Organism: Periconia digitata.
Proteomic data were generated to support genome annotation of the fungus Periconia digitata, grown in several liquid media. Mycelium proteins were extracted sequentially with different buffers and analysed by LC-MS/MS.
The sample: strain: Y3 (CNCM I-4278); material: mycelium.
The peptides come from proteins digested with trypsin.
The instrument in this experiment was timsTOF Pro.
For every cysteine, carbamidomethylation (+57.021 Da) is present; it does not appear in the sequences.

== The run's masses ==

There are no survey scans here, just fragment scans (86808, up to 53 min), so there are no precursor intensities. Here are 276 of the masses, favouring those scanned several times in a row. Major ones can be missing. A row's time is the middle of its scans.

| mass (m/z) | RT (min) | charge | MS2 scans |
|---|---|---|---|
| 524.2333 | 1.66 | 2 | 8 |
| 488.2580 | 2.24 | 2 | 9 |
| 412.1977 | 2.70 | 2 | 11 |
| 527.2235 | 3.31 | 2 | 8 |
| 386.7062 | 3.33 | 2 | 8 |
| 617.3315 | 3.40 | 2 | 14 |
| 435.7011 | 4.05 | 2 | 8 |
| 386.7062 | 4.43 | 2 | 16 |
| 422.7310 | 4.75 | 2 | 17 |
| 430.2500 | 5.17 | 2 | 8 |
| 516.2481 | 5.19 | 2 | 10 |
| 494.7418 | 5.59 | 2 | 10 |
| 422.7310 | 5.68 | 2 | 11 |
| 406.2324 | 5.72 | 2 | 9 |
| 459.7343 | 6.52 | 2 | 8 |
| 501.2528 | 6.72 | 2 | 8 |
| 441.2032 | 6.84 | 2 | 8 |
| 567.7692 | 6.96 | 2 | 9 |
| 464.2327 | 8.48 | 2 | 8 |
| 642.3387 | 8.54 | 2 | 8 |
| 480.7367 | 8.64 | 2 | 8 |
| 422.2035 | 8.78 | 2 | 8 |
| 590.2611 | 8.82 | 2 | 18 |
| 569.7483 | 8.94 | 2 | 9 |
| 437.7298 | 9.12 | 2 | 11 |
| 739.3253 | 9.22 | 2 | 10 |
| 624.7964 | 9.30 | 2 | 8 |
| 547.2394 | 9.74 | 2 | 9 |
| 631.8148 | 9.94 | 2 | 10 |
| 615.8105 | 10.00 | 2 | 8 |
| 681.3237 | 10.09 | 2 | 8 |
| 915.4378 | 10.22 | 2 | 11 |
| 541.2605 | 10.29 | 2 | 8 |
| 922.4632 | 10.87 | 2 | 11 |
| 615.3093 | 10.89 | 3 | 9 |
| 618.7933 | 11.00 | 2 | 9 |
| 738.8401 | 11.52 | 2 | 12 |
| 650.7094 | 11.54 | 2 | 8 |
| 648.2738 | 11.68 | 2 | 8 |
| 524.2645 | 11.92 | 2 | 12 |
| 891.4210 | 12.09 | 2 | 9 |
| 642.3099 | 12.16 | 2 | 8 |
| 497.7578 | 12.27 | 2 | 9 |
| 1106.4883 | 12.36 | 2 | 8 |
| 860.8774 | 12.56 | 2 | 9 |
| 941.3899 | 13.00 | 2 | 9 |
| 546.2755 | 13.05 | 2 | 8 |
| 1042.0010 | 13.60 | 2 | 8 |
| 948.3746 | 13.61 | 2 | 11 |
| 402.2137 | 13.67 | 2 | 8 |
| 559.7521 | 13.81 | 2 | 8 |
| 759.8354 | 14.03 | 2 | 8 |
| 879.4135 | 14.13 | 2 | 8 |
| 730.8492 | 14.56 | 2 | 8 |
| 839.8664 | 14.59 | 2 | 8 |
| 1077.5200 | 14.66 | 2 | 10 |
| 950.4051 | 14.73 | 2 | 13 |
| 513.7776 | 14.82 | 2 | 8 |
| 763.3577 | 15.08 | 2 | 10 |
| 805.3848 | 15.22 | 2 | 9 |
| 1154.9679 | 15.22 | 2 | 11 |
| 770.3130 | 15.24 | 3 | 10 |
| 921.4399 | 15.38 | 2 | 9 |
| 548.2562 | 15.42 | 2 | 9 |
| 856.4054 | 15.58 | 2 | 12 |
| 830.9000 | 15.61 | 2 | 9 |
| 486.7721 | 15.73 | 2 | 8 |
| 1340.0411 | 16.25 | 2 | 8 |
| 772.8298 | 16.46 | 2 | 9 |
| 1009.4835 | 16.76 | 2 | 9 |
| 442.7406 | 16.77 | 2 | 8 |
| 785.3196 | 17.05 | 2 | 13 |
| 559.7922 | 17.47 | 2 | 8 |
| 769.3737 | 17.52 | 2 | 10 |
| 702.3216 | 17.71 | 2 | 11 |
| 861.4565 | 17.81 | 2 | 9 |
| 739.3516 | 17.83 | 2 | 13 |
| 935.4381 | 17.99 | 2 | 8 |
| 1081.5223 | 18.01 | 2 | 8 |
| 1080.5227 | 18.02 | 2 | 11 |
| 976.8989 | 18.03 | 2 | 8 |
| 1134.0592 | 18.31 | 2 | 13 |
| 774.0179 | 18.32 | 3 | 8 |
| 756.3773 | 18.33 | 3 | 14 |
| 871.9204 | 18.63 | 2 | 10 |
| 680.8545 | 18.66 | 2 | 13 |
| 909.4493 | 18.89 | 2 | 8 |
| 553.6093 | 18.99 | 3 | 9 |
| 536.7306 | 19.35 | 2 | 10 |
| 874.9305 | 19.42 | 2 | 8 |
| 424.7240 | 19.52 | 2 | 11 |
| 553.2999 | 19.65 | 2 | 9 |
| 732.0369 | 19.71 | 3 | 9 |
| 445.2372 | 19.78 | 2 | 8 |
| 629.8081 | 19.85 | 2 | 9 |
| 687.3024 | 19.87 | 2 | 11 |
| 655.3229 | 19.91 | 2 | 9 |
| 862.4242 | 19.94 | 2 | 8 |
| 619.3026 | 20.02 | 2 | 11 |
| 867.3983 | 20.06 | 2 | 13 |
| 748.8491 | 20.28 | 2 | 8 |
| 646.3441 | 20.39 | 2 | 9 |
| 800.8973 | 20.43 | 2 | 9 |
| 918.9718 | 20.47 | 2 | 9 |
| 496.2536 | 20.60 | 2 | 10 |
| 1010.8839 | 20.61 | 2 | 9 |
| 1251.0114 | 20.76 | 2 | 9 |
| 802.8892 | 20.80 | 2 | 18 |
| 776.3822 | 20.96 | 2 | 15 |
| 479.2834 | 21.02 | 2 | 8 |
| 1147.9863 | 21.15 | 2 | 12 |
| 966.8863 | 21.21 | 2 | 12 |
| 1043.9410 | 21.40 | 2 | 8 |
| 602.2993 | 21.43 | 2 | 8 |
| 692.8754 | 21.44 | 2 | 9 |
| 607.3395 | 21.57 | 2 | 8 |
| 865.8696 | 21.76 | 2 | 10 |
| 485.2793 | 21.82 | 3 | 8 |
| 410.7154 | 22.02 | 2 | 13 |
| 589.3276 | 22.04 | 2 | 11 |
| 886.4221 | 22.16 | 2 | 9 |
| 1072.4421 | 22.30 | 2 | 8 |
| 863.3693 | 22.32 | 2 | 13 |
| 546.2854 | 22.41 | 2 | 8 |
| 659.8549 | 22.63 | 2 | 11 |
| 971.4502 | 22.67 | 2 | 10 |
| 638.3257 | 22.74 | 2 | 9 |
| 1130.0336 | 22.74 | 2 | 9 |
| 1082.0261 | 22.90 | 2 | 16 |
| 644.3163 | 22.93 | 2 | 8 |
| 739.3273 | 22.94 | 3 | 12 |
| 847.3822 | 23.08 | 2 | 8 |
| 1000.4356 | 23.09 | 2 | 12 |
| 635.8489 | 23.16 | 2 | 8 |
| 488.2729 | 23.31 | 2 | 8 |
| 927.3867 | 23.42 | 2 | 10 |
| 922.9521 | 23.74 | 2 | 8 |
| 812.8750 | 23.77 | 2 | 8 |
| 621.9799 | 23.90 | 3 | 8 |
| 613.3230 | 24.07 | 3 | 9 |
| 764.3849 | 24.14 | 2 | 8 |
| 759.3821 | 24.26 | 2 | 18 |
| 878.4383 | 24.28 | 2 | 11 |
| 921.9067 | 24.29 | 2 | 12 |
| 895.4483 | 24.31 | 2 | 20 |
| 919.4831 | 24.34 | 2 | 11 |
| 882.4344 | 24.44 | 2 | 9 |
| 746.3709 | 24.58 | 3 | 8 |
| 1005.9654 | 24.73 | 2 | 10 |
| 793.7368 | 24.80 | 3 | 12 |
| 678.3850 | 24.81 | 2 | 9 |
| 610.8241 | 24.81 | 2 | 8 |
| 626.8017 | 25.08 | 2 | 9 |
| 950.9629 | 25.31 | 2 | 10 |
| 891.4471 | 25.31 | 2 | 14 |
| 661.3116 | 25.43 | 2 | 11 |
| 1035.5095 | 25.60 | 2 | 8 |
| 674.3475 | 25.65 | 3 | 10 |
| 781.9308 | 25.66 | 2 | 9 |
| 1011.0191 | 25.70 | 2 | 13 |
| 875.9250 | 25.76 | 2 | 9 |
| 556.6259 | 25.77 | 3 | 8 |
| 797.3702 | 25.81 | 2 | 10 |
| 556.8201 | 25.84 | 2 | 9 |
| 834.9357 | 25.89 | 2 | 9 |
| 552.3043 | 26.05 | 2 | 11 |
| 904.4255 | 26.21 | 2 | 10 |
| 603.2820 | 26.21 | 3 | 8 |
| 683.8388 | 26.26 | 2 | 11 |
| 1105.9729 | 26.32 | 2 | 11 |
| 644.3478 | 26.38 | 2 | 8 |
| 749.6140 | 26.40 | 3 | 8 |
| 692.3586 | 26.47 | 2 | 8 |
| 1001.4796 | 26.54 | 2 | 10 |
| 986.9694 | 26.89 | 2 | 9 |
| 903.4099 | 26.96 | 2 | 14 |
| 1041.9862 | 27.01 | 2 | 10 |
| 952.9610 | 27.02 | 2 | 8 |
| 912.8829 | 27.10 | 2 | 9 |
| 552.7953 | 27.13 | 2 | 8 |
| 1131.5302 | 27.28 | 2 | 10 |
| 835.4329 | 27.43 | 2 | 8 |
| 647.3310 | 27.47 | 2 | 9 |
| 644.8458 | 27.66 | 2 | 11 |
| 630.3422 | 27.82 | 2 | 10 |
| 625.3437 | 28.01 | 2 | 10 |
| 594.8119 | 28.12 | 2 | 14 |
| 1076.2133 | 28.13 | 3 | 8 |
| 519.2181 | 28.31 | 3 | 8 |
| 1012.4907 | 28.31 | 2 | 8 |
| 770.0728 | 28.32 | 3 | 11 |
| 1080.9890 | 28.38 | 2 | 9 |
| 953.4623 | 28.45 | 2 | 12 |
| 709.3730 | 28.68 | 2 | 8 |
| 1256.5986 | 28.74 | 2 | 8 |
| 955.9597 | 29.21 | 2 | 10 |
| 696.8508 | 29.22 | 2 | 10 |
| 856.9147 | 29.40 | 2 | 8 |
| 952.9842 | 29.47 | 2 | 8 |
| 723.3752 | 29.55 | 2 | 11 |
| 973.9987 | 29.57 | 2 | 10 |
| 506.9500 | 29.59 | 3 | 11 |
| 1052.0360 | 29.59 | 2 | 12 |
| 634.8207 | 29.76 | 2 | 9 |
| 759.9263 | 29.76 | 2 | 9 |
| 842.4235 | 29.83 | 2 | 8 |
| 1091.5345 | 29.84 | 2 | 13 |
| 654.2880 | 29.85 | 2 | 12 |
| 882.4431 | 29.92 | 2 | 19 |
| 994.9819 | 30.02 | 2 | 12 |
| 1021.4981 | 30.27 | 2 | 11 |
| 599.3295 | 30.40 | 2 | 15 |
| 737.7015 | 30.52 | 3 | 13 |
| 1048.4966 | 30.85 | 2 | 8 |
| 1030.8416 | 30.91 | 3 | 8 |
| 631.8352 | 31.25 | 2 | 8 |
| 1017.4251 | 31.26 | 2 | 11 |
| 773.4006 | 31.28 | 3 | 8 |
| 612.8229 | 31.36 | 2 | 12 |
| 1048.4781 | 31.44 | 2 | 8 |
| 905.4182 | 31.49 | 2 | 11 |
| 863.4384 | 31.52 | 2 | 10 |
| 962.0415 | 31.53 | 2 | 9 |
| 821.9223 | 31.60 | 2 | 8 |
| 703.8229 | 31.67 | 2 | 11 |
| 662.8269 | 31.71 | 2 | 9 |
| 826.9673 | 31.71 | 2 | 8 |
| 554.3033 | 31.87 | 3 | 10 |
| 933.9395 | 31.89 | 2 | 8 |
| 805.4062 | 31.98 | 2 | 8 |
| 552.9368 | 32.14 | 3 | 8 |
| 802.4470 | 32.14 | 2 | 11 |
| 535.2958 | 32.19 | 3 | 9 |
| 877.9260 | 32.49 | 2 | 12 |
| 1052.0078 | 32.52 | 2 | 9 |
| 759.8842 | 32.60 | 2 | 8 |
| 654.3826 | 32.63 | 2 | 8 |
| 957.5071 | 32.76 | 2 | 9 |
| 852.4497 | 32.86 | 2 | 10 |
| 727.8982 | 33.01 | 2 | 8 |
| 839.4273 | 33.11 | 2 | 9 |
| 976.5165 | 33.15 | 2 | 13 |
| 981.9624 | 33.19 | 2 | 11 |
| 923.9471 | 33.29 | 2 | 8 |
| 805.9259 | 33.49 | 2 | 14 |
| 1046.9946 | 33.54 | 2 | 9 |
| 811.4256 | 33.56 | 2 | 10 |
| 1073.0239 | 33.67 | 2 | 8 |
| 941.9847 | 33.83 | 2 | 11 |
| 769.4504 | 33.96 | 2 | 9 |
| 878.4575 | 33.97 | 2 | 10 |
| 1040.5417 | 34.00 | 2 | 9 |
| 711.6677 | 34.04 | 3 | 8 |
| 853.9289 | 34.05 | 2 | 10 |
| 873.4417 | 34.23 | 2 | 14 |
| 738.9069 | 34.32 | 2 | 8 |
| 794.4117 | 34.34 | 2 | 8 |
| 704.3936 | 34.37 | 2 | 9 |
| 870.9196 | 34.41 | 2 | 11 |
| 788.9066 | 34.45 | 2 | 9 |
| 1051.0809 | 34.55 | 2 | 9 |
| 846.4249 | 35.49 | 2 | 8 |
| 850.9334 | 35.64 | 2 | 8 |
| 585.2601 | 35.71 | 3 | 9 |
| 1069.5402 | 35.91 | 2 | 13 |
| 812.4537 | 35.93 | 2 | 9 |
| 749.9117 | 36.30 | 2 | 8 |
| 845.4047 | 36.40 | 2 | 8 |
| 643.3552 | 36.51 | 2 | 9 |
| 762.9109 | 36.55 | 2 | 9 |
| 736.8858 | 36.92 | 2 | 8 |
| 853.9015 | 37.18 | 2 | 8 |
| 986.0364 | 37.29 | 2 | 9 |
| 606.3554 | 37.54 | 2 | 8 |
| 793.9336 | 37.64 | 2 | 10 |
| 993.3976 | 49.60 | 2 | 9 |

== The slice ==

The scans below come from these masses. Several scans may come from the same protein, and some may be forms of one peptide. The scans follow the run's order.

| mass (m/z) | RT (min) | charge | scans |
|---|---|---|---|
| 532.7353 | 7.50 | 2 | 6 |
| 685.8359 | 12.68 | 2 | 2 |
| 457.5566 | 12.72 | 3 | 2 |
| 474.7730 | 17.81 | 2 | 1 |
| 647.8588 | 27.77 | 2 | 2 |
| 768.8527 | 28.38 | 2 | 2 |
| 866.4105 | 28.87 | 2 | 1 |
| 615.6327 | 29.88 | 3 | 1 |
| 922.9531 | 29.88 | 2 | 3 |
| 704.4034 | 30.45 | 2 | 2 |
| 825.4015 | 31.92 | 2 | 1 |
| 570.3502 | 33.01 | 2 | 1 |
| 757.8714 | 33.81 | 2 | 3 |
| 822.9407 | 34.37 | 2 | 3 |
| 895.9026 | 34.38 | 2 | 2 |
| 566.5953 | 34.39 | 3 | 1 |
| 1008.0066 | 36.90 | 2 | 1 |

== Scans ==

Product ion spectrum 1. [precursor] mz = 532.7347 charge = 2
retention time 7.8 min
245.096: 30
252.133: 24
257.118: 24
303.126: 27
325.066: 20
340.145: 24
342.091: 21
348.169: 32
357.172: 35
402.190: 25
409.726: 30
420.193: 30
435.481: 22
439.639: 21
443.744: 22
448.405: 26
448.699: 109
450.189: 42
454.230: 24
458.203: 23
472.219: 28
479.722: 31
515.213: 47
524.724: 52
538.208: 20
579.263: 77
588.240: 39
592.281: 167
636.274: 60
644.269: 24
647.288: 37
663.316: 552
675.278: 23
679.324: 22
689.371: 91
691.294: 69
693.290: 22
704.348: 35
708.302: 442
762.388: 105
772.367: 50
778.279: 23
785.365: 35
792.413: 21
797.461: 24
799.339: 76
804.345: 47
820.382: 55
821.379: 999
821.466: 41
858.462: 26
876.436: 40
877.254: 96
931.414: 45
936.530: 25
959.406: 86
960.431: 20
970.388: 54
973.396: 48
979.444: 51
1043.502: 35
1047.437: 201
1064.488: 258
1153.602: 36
Peaks accounted for: 579.263 = y5, 708.302 = y6 +E, 821.379 = y7 +L, 357.172 = b3 +DQL, 402.190 = y7-H2O^2+, 340.145 = b3-NH3
First choice: DQLEEDTSK - 75%; else none of these - 25%
Source protein: Eukaryotic translation initiation factor 3 subunit E (INT6, A0A9W4UKV9), if the peptide is right

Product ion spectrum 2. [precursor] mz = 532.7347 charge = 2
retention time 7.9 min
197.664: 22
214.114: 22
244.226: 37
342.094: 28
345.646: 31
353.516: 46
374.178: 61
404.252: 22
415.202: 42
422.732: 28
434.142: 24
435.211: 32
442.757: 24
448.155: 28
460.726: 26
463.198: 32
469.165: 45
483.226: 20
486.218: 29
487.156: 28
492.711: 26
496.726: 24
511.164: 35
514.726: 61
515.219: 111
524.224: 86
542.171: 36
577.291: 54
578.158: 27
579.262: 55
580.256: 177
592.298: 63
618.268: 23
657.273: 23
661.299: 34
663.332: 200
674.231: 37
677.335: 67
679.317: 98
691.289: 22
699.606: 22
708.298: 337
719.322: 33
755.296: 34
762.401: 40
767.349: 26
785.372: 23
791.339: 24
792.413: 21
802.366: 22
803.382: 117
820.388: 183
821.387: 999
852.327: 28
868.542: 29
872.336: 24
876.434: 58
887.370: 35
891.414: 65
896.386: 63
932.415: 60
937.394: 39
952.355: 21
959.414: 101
Peaks accounted for: 579.262 = y5, 708.298 = y6 +E, 821.387 = y7 +L, 486.218 = b4, 691.289 = y6-NH3, 345.646 = y6-H2O^2+, 803.382 = y7-H2O, 932.415 = y8-NH3, 524.224 = precursor-NH3^2+
First choice: DQLEEDTSK - 90%
Source protein: Eukaryotic translation initiation factor 3 subunit E (INT6, A0A9W4UKV9)

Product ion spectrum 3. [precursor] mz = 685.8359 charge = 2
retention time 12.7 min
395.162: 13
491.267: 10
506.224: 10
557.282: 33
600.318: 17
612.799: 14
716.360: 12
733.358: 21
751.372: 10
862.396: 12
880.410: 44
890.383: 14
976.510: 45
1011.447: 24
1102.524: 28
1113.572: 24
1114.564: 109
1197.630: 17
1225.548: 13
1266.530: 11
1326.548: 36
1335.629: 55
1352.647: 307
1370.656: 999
Peaks accounted for: 491.267 = y4, 976.510 = y9, 1113.572 = y10 +H, 557.282 = y10^2+, 395.162 = b3 +EQH, 751.372 = b7, 880.410 = b8 +E, 1011.447 = b9 +M, 506.224 = b9^2+, 612.799 = b11^2+ +VN, 733.358 = b7-H2O, 862.396 = b8-H2O
First choice: EQHGVTVEMVNK - 90%
Source protein: Eukaryotic translation initiation factor 3 subunit E (INT6, A0A9W4UKV9)

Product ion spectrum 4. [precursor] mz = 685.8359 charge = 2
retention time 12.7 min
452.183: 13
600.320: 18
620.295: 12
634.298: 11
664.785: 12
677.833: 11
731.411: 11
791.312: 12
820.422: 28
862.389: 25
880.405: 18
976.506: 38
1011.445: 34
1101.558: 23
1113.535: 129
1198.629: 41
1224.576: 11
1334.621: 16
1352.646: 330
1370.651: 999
Same precursor as scan 3 and at about the same time. Shared peaks include scan 3's b8, b9 and y9.
Peaks accounted for: 620.295 = y5, 820.422 = y7 +TV, 976.506 = y9 +GV, 452.183 = b4, 880.405 = b8, 1011.445 = b9 +M, 1224.576 = b11 +VN, 634.298 = b6-H2O, 862.389 = b8-H2O, 1370.651 = precursor
First choice: EQHGVTVEMVNK - 90%
Source protein: Eukaryotic translation initiation factor 3 subunit E (INT6, A0A9W4UKV9)

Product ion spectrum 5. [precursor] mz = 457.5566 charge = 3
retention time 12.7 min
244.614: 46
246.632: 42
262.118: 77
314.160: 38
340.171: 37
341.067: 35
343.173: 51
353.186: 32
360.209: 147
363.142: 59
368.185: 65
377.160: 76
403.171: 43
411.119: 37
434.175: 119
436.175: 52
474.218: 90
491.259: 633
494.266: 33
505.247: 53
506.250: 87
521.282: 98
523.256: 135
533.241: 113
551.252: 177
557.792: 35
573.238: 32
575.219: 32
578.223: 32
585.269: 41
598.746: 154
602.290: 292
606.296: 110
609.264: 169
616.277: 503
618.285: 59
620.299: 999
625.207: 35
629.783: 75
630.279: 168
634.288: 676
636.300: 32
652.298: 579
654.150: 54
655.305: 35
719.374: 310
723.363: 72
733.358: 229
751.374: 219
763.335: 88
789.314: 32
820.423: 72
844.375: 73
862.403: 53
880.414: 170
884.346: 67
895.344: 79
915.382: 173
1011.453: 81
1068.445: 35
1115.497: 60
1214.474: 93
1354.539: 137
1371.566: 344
Same neutral mass as scan 3, at another charge and at about the same time. Recurring here: that scan's b7, b8, b9 and y4.
Peaks accounted for: 491.259 = y4, 620.299 = y5 +E, 719.374 = y6 +V, 820.423 = y7 +T, 551.252 = b5, 652.298 = b6 +T, 751.374 = b7 +V, 880.414 = b8 +E, 1011.453 = b9 +M, 602.290 = y5-H2O, 377.160 = b3-H2O, 434.175 = b4-H2O, 533.241 = b5-H2O, 634.288 = b6-H2O, 733.358 = b7-H2O, 862.403 = b8-H2O
First choice: EQHGVTVEMVNK - 90%
Source protein: Eukaryotic translation initiation factor 3 subunit E (INT6, A0A9W4UKV9)

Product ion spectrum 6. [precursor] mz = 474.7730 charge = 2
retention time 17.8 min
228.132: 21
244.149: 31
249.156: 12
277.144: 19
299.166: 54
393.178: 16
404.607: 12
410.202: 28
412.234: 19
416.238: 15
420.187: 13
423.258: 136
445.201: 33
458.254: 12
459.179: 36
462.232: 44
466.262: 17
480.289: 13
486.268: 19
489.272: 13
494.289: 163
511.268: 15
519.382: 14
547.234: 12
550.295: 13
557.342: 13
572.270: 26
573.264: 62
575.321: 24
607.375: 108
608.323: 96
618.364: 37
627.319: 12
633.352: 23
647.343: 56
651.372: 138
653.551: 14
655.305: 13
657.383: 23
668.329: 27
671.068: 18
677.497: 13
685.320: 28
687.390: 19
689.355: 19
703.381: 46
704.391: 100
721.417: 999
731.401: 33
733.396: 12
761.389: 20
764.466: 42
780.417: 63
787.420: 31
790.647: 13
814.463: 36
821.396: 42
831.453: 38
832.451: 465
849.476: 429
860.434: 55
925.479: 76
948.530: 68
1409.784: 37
Peaks accounted for: 423.258 = y3 +YLK, 494.289 = y4 +A, 607.375 = y5 +L, 721.417 = y6 +N, 849.476 = y7 +Q, 228.132 = b2 +VQ, 689.355 = b6, 704.391 = y6-NH3, 832.451 = y7-NH3, 466.262 = precursor-NH3^2+, 299.166 = int NLA, 462.232 = int NLAY
First choice: VQNLAYLK - 99%
Source protein: Eukaryotic translation initiation factor 3 subunit E (INT6, A0A9W4UKV9)

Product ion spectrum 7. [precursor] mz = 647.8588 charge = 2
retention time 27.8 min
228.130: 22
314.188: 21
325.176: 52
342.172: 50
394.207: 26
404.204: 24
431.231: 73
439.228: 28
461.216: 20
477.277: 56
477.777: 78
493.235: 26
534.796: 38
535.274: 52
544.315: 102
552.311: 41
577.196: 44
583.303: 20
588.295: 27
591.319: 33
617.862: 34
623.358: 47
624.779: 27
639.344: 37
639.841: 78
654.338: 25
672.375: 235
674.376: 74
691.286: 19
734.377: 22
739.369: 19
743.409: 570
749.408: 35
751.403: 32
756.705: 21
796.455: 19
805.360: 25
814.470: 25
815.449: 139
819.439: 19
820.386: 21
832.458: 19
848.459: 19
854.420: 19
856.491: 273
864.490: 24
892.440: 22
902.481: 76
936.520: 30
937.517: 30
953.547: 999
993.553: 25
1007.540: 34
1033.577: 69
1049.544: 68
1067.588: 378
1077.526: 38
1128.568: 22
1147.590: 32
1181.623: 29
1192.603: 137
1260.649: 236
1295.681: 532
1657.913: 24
Peaks accounted for: 431.231 = y3 +QQR, 544.315 = y4 +L, 672.375 = y5 +Q, 743.409 = y6 +A, 856.491 = y7 +L, 953.547 = y8 +P, 477.277 = y8^2+, 1067.588 = y9 +N, 1181.623 = y10 +N, 591.319 = y10^2+, 228.130 = b2 +IN, 342.172 = b3 +N, 439.228 = b4 +P, 552.311 = b5 +L, 751.403 = b7 +AQ, 864.490 = b8 +L, 936.520 = y8-NH3, 734.377 = b7-NH3, 639.344 = precursor-NH3^2+, 937.517 = y8-NH3 M+1
First choice: INNPLAQLQQR - 99%
Source protein: Eukaryotic translation initiation factor 3 subunit E (INT6, A0A9W4UKV9)

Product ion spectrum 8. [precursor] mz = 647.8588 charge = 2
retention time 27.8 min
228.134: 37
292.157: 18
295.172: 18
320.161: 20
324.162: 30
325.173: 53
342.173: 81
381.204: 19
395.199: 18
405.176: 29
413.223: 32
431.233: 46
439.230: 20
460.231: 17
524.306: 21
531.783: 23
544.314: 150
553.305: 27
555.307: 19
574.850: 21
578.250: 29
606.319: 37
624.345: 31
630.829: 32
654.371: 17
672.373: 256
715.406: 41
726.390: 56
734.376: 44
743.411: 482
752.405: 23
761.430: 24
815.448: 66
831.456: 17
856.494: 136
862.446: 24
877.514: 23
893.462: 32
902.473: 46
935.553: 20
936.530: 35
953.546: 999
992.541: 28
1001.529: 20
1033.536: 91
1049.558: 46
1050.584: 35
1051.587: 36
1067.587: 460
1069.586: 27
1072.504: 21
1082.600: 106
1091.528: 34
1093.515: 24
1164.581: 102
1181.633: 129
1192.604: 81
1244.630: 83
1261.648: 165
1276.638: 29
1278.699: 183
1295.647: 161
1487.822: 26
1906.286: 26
Same precursor as scan 7 and at about the same time. Shared peaks include scan 7's y3, y4, y5, y6, y7, y8, y9 and y10.
Peaks accounted for: 431.233 = y3 +QQR, 544.314 = y4 +L, 672.373 = y5 +Q, 743.411 = y6 +A, 856.494 = y7 +L, 953.546 = y8 +P, 1067.587 = y9 +N, 1181.633 = y10 +N, 228.134 = b2 +IN, 342.173 = b3 +N, 439.230 = b4 +P, 992.541 = b9, 413.223 = y3-H2O, 726.390 = y6-NH3, 936.530 = y8-NH3, 324.162 = b3-H2O, 606.319 = b6-NH3, 734.376 = b7-NH3
First choice: INNPLAQLQQR - 99%
Source protein: Eukaryotic translation initiation factor 3 subunit E (INT6, A0A9W4UKV9)

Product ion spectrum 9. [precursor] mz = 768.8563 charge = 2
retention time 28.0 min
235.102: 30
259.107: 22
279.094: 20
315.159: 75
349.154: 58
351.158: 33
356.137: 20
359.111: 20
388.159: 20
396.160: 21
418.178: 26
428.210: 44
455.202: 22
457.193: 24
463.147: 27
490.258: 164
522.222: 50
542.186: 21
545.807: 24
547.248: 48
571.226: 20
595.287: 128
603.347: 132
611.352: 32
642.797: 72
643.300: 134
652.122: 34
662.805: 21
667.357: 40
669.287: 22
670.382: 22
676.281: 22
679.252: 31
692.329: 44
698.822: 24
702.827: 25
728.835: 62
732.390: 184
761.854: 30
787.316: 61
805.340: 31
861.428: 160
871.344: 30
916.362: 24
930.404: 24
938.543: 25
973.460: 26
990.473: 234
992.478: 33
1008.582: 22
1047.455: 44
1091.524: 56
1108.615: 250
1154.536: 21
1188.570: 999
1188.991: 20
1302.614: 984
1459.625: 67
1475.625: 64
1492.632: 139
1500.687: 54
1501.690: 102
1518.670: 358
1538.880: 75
Peaks accounted for: 490.258 = y4, 603.347 = y5 +L, 732.390 = y6 +E, 861.428 = y7 +E, 990.473 = y8 +E, 1091.524 = y9 +T, 1188.570 = y10 +P, 1302.614 = y11 +N, 349.154 = b3 +SFN, 547.248 = b5 +PT, 676.281 = b6 +E, 805.340 = b7 +E, 1047.455 = b9 +EL, 973.460 = y8-NH3, 642.797 = y11-H2O^2+, 643.300 = y11-NH3^2+, 787.316 = b7-H2O, 916.362 = b8-H2O, 457.193 = int PTEE
First choice: SFNPTEEELSIDR - 99%
Source protein: Eukaryotic translation initiation factor 3 subunit E (INT6, A0A9W4UKV9)

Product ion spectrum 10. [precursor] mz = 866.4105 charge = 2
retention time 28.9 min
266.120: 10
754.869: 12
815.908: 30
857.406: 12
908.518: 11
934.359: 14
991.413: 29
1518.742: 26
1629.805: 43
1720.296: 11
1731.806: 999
Peaks accounted for: none
First choice: no confident match

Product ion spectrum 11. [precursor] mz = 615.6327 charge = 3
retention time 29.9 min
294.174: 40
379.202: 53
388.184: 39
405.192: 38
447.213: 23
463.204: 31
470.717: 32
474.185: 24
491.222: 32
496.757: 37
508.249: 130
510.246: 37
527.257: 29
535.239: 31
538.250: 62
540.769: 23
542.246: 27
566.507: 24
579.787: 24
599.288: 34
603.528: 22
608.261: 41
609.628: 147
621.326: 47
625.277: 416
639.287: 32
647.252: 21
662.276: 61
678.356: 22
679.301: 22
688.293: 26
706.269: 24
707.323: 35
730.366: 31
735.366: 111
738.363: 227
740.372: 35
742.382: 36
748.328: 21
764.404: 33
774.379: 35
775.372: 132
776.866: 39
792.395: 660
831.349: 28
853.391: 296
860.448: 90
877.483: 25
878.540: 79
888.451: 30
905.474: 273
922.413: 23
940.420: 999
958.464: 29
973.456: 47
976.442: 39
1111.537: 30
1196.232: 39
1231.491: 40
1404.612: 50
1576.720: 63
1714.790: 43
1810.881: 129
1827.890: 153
Peaks accounted for: 294.174 = y2 +FK, 538.250 = y4 +DE, 625.277 = y5 +S, 738.363 = y6 +I, 853.391 = y7 +D, 940.420 = y8 +S, 470.717 = y8^2+, 527.257 = y9^2+ +L, 379.202 = b3 +LHQ, 508.249 = b4 +E, 621.326 = b5 +I, 735.366 = b6 +N, 792.395 = b7 +G, 905.474 = b8 +L, 496.757 = b9^2+ +S, 608.261 = y5-NH3, 922.413 = y8-H2O, 1576.720 = y14-H2O, 1714.790 = y15-NH3, 491.222 = b4-NH3, 774.379 = b7-H2O, 775.372 = b7-NH3, 388.184 = b7-NH3^2+, 888.451 = b8-NH3, 764.404 = a7, 877.483 = a8, 609.628 = precursor-H2O^3+
First choice: LHQEINGLSDISDEFK - 99%
Source protein: Eukaryotic translation initiation factor 3 subunit E (INT6, A0A9W4UKV9)

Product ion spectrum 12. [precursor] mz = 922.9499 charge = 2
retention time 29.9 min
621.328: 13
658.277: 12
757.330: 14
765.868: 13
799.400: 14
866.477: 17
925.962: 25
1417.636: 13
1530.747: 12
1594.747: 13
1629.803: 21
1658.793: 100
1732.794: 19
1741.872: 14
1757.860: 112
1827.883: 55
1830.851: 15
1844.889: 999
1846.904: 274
Peaks accounted for: 1594.747 = y14, 621.328 = b5
First choice: LHQEINGLSDISDEFK - 60%; else none of these - 40%
Source protein: Eukaryotic translation initiation factor 3 subunit E (INT6, A0A9W4UKV9), if the peptide is right

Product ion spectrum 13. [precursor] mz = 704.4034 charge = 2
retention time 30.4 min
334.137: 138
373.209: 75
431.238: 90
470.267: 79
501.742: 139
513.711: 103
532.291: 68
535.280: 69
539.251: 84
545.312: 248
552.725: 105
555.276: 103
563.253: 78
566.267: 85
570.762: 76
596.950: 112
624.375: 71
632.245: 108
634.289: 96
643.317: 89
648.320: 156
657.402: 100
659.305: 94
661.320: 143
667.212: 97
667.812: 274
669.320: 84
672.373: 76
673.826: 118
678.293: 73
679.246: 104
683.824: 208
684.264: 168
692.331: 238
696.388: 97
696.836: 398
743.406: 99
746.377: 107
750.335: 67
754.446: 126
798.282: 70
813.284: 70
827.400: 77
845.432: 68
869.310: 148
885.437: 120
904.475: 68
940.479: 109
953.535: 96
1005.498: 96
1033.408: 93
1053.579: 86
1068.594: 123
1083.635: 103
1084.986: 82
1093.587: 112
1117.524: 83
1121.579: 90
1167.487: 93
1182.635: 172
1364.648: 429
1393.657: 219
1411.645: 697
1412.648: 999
Compared with scan 7, the neutral mass is about 113.09 Da heavier. Recurring here: scan 7's y3, y5, y6 and y8.
Peaks accounted for: 431.238 = y3 +QQR, 672.373 = y5 +QL, 743.406 = y6 +A, 953.535 = y8 +PL, 535.280 = b5-NH3
First choice: LINNPLAQLQQR - 90%
Source protein: Eukaryotic translation initiation factor 3 subunit E (INT6, A0A9W4UKV9)

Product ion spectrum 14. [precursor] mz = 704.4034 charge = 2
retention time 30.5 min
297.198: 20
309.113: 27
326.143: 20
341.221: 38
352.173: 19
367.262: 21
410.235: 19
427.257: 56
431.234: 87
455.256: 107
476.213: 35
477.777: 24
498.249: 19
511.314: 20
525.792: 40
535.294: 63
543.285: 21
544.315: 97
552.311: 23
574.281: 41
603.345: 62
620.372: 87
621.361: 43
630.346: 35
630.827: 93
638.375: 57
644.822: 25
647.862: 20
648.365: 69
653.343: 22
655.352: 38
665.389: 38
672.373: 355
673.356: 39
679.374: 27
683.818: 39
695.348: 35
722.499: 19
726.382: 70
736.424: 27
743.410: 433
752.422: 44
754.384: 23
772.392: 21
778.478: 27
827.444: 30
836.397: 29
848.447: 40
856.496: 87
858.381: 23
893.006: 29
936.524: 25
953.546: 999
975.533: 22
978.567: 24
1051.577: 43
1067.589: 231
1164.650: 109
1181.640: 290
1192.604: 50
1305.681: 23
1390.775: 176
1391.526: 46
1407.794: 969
The same precursor as scan 13 and at about the same time. The peaks in common include that scan's y3, y5, y6 and y8.
Peaks accounted for: 431.234 = y3 +QQR, 544.315 = y4 +L, 672.373 = y5 +Q, 743.410 = y6 +A, 856.496 = y7 +L, 953.546 = y8 +P, 1067.589 = y9 +N, 1181.640 = y10 +N, 647.862 = y11^2+ +I, 341.221 = b3 +LIN, 455.256 = b4 +N, 552.311 = b5 +P, 665.389 = b6 +L, 736.424 = b7 +A, 655.352 = y5-NH3, 726.382 = y6-NH3, 936.524 = y8-NH3, 525.792 = y9-NH3^2+, 648.365 = b6-NH3, 1407.794 = precursor, 326.143 = int NNP, 410.235 = int PLAQ
First choice: LINNPLAQLQQR - 99%
Source protein: Eukaryotic translation initiation factor 3 subunit E (INT6, A0A9W4UKV9)

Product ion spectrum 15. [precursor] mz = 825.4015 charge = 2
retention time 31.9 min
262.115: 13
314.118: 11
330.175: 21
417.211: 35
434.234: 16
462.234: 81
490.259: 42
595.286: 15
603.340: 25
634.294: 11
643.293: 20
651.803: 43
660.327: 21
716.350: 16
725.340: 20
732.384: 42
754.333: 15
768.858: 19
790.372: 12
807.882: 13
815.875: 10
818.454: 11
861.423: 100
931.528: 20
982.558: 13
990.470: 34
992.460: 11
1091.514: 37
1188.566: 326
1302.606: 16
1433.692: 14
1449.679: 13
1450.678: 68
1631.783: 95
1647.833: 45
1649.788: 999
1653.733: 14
Compared with scan 9, this peptide measures about 113.09 Da heavier. Recurring here: scan 9's y4, y5, y6, y7, y8, y9, y10 and y11. Moved by the same mass: scan 9's b3 to 462.234 (b4 here), b5 to 660.327 (b6 here).
Peaks accounted for: 490.259 = y4, 603.340 = y5 +L, 732.384 = y6 +E, 861.423 = y7 +E, 990.470 = y8 +E, 1091.514 = y9 +T, 1188.566 = y10 +P, 1302.606 = y11 +N, 651.803 = y11^2+, 1449.679 = y12 +F, 725.340 = y12^2+, 768.858 = y13^2+ +S, 462.234 = b4, 660.327 = b6 +PT, 643.293 = y11-NH3^2+, 330.175 = b3-H2O, 434.234 = a4, 1649.788 = precursor
First choice: LSFNPTEEELSIDR - 99%
Source protein: Eukaryotic translation initiation factor 3 subunit E (INT6, A0A9W4UKV9)

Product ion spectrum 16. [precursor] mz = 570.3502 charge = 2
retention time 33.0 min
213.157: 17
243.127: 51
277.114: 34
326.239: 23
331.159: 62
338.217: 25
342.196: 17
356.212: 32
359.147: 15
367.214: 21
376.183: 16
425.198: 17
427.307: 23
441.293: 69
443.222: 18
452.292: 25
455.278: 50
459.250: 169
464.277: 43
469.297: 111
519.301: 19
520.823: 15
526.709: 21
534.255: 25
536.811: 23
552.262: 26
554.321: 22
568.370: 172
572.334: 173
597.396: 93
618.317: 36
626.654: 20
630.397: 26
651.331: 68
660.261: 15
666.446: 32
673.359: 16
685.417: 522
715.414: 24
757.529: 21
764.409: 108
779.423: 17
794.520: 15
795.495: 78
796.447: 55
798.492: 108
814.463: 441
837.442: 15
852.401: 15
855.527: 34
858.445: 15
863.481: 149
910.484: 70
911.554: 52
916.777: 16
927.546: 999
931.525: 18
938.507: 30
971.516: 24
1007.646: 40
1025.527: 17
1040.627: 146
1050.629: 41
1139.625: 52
Peaks accounted for: 331.159 = y3 +PTN, 459.250 = y4 +K, 572.334 = y5 +L, 685.417 = y6 +L, 814.463 = y7 +E, 927.546 = y8 +L, 464.277 = y8^2+, 1040.627 = y9 +I, 520.823 = y9^2+, 213.157 = b2 +VI, 326.239 = b3 +L, 455.278 = b4 +E, 568.370 = b5 +L, 1007.646 = b9, 554.321 = y5-H2O, 796.447 = y7-H2O, 469.297 = int ILEL
First choice: VILELLKPTN - 99%
Source protein: Eukaryotic translation initiation factor 3 subunit E (INT6, A0A9W4UKV9)

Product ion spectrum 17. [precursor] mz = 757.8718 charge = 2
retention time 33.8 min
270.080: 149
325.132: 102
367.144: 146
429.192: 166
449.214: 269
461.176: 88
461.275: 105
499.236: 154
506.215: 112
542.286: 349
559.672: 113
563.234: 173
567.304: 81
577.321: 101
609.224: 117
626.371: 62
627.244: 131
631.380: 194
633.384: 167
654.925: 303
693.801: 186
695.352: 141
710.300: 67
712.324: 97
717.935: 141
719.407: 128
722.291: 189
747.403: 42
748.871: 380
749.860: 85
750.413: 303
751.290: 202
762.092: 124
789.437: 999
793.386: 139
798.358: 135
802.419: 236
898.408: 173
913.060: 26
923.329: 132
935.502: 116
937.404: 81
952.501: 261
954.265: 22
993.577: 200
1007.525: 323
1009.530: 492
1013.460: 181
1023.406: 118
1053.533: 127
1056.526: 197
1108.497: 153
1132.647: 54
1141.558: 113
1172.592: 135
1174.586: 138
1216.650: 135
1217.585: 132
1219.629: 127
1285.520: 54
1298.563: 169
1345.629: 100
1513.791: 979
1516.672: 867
Peaks accounted for: 631.380 = y5, 789.437 = y7 +AS, 952.501 = y8 +Y, 1009.530 = y9 +G, 1172.592 = y10 +Y, 506.215 = b5, 563.234 = b6 +G, 1108.497 = b11-H2O, 748.871 = precursor-H2O^2+
First choice: GLGDYGYASELLTR - 90%
Source protein: Eukaryotic translation initiation factor 3 subunit E (INT6, A0A9W4UKV9)

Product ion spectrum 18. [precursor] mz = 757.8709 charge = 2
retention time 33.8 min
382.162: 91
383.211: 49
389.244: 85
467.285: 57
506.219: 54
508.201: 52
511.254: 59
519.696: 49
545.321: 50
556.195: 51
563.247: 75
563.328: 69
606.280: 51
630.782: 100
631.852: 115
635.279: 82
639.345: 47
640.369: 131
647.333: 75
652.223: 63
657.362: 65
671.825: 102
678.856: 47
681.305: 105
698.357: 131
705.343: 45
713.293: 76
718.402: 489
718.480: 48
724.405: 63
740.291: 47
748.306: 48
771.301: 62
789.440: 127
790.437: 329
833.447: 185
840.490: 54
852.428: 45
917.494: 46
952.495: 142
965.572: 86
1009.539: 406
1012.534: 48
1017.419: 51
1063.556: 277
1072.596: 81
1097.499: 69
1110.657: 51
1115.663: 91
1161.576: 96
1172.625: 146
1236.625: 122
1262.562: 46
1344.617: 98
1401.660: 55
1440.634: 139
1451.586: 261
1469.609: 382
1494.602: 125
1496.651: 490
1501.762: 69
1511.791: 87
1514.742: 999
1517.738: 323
The same precursor as scan 17 and at about the same time. The peaks in common include that scan's b5, b6, y7, y8 and y9.
Peaks accounted for: 389.244 = y3 +LTR, 718.402 = y6 +SEL, 789.440 = y7 +A, 952.495 = y8 +Y, 1009.539 = y9 +G, 1344.617 = y12 +GDY, 506.219 = b5, 563.247 = b6 +G, 1514.742 = precursor
First choice: GLGDYGYASELLTR - 85%; else none of these - 15%
Source protein: Eukaryotic translation initiation factor 3 subunit E (INT6, A0A9W4UKV9)

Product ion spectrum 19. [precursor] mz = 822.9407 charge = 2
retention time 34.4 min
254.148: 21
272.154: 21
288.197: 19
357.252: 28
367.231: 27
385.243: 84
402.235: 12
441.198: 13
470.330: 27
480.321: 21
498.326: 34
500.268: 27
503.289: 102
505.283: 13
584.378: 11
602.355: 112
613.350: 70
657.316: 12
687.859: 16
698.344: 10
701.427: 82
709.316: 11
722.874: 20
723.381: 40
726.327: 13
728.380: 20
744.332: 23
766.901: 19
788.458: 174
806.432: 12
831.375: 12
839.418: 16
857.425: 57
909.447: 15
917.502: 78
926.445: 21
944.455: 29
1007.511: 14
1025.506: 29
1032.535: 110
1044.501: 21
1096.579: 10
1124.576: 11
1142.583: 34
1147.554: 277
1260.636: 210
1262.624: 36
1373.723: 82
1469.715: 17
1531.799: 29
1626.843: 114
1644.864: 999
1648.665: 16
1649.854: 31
Peaks accounted for: 503.289 = y4, 602.355 = y5 +V, 701.427 = y6 +V, 788.458 = y7 +S, 917.502 = y8 +E, 1032.535 = y9 +D, 1147.554 = y10 +D, 1260.636 = y11 +L, 1373.723 = y12 +L, 722.874 = y13^2+ +A, 1531.799 = y14 +S, 385.243 = b4, 498.326 = b5 +L, 613.350 = b6 +D, 728.380 = b7 +D, 857.425 = b8 +E, 944.455 = b9 +S, 1142.583 = b11 +VV, 254.148 = b3-H2O, 367.231 = b4-H2O, 480.321 = b5-H2O, 839.418 = b8-H2O, 926.445 = b9-H2O, 1025.506 = b10-H2O, 1124.576 = b11-H2O, 470.330 = a5, 1644.864 = precursor
First choice: LSALLDDESVVTNLR - 99%
Source protein: Eukaryotic translation initiation factor 3 subunit E (INT6, A0A9W4UKV9)

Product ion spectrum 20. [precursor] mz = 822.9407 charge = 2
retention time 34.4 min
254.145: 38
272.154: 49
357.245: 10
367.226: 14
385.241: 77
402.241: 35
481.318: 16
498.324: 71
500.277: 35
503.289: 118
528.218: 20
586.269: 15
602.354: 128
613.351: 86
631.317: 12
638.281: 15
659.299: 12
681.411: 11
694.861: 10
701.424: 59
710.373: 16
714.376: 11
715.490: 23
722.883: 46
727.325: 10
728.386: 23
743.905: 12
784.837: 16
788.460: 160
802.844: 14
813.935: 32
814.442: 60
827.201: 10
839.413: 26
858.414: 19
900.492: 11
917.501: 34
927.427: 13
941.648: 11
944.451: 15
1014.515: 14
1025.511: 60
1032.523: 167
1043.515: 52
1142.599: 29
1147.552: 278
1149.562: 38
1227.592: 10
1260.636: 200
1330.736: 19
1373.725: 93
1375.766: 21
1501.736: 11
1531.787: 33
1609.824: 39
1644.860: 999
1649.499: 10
Same precursor as scan 19 and at about the same time. Shared peaks include scan 19's y7, y8, y9, y10, y11, y12, y13^2+ and y14.
Peaks accounted for: 402.241 = y3 +NLR, 503.289 = y4 +T, 602.354 = y5 +V, 701.424 = y6 +V, 788.460 = y7 +S, 917.501 = y8 +E, 1032.523 = y9 +D, 1147.552 = y10 +D, 1260.636 = y11 +L, 1373.725 = y12 +L, 722.883 = y13^2+ +A, 1531.787 = y14 +S, 272.154 = b3 +LSA, 385.241 = b4 +L, 498.324 = b5 +L, 613.351 = b6 +D, 728.386 = b7 +D, 944.451 = b9 +ES, 1043.515 = b10 +V, 1142.599 = b11 +V, 1014.515 = y9-H2O, 714.376 = y13-NH3^2+, 254.145 = b3-H2O, 367.226 = b4-H2O, 710.373 = b7-H2O, 839.413 = b8-H2O, 1025.511 = b10-H2O, 357.245 = a4, 813.935 = precursor-H2O^2+, 1644.860 = precursor, 814.442 = precursor-H2O^2+ M+1
First choice: LSALLDDESVVTNLR - 99%
Source protein: Eukaryotic translation initiation factor 3 subunit E (INT6, A0A9W4UKV9)

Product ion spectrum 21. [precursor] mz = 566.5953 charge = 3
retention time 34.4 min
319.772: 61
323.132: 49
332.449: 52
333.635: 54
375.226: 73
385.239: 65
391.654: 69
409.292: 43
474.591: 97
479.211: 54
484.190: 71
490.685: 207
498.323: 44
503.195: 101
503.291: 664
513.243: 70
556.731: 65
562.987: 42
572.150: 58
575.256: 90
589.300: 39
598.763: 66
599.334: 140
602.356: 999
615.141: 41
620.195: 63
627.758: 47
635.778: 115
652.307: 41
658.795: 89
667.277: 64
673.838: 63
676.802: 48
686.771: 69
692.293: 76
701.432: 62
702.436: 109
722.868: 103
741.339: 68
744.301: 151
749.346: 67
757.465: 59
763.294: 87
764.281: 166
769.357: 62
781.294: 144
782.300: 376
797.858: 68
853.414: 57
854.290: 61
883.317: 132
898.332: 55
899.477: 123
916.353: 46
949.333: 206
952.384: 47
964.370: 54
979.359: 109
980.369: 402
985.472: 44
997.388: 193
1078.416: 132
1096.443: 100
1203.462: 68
Relative to scan 19, the neutral mass is about 52.90 Da heavier. The peaks in common include that scan's b4, b5, y4, y5 and y6. Moved by the same mass: scan 19's b7 to 781.294.
Peaks accounted for: 503.291 = y4, 602.356 = y5 +V, 701.432 = y6 +V, 749.346 = y13^2+, 385.239 = b4, 498.323 = b5 +L, 781.294 = b7 +D(fe)D, 997.388 = b9 +ES, 1096.443 = b10 +V, 899.477 = y8-H2O, 763.294 = b7-H2O, 979.359 = b9-H2O, 1078.416 = b10-H2O
First choice: LSALLDDESVVTNLR + an iron(III) ion in place of three protons (+52.911 Da) (site open) - 90%
Source protein: Eukaryotic translation initiation factor 3 subunit E (INT6, A0A9W4UKV9)

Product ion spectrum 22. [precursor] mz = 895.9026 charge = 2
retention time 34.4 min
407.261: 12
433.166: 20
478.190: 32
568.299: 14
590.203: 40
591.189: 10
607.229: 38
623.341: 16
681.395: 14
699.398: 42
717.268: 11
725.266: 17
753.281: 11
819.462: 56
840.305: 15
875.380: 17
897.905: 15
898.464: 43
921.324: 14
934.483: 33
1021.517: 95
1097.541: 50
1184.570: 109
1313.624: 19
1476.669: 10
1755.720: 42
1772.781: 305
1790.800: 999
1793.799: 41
Peaks accounted for: 407.261 = y3 +FIK, 623.341 = y5 +TD, 819.462 = y7 +PV, 934.483 = y8 +D, 1021.517 = y9 +S, 1184.570 = y10 +Y, 1313.624 = y11 +E, 1476.669 = y12 +Y, 478.190 = b4, 607.229 = b5 +E, 590.203 = b5-NH3, 753.281 = b6-NH3, 840.305 = b7-NH3, 1790.800 = precursor
First choice: QEGYEYSDPVTDFIK - 99%
Source protein: Eukaryotic translation initiation factor 3 subunit E (INT6, A0A9W4UKV9)

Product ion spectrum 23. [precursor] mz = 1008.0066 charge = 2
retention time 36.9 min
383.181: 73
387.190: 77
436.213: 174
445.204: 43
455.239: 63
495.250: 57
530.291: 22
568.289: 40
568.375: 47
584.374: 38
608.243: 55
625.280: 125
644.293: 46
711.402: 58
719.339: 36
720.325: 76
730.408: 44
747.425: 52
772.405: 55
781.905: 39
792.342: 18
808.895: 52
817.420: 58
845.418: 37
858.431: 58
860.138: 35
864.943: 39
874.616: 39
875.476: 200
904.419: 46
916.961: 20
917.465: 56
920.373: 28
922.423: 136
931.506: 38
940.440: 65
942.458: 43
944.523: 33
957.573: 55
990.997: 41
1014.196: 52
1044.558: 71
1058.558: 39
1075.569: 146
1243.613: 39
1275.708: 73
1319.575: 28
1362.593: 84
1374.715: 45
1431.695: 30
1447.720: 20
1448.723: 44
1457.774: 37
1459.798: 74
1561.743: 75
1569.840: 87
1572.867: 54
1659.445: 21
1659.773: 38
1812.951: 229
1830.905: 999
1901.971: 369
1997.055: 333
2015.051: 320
Peaks accounted for: 584.374 = y5, 1075.569 = y9, 1275.708 = y11 +SI, 1447.720 = y13 +GD, 1830.905 = y17, 1901.971 = y18 +A, 940.440 = b10, 730.408 = y6-NH3, 1058.558 = y9-NH3, 772.405 = y14-H2O^2+, 858.431 = y16-H2O^2+, 436.213 = b5-H2O, 922.423 = b10-H2O
First choice: (ac)-AAPTANGDSIAEQYNLLPK - 85%; else none of these - 15%
Source protein: Eukaryotic translation initiation factor 3 subunit E (INT6, A0A9W4UKV9)

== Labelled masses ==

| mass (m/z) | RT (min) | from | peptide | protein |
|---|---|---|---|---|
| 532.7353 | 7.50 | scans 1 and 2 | DQLEEDTSK | INT6 |
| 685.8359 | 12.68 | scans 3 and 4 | EQHGVTVEMVNK | INT6 |
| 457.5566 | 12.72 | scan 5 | EQHGVTVEMVNK | INT6 |
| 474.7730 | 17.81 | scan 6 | VQNLAYLK | INT6 |
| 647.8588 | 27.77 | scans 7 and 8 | INNPLAQLQQR | INT6 |
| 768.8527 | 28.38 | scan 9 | SFNPTEEELSIDR | INT6 |
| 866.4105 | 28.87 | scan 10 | unassigned | - |
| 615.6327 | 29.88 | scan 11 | LHQEINGLSDISDEFK | INT6 |
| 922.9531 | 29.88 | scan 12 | LHQEINGLSDISDEFK (uncertain) | INT6, if the peptide is right |
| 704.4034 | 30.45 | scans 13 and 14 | LINNPLAQLQQR | INT6 |
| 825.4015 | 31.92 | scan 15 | LSFNPTEEELSIDR | INT6 |
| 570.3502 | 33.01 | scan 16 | VILELLKPTN | INT6 |
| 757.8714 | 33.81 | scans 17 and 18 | GLGDYGYASELLTR | INT6 |
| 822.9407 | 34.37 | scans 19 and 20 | LSALLDDESVVTNLR | INT6 |
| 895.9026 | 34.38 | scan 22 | QEGYEYSDPVTDFIK | INT6 |
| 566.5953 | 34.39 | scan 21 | LSALLDDESVVTNLR with an iron(III) ion in place of three protons (+52.911 Da) (unlocalised) | INT6 |
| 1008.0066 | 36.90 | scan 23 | (ac)-AAPTANGDSIAEQYNLLPK | INT6 |

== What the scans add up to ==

- Scans 2, 3, 4, 5, 6, 7, 8, 9, 11, 13, 14, 15, 16, 17, 18, 19, 20, 21, 22 and 23: 13 peptides of Eukaryotic translation initiation factor 3 subunit E (INT6, A0A9W4UKV9). These scans cover residues 2-20, 34-47, 50-59, 67-82, 93-116, 120-139, 149-162, 208-219 and 294-308 of its 435 residues. Scans 1 and 12 may belong here too.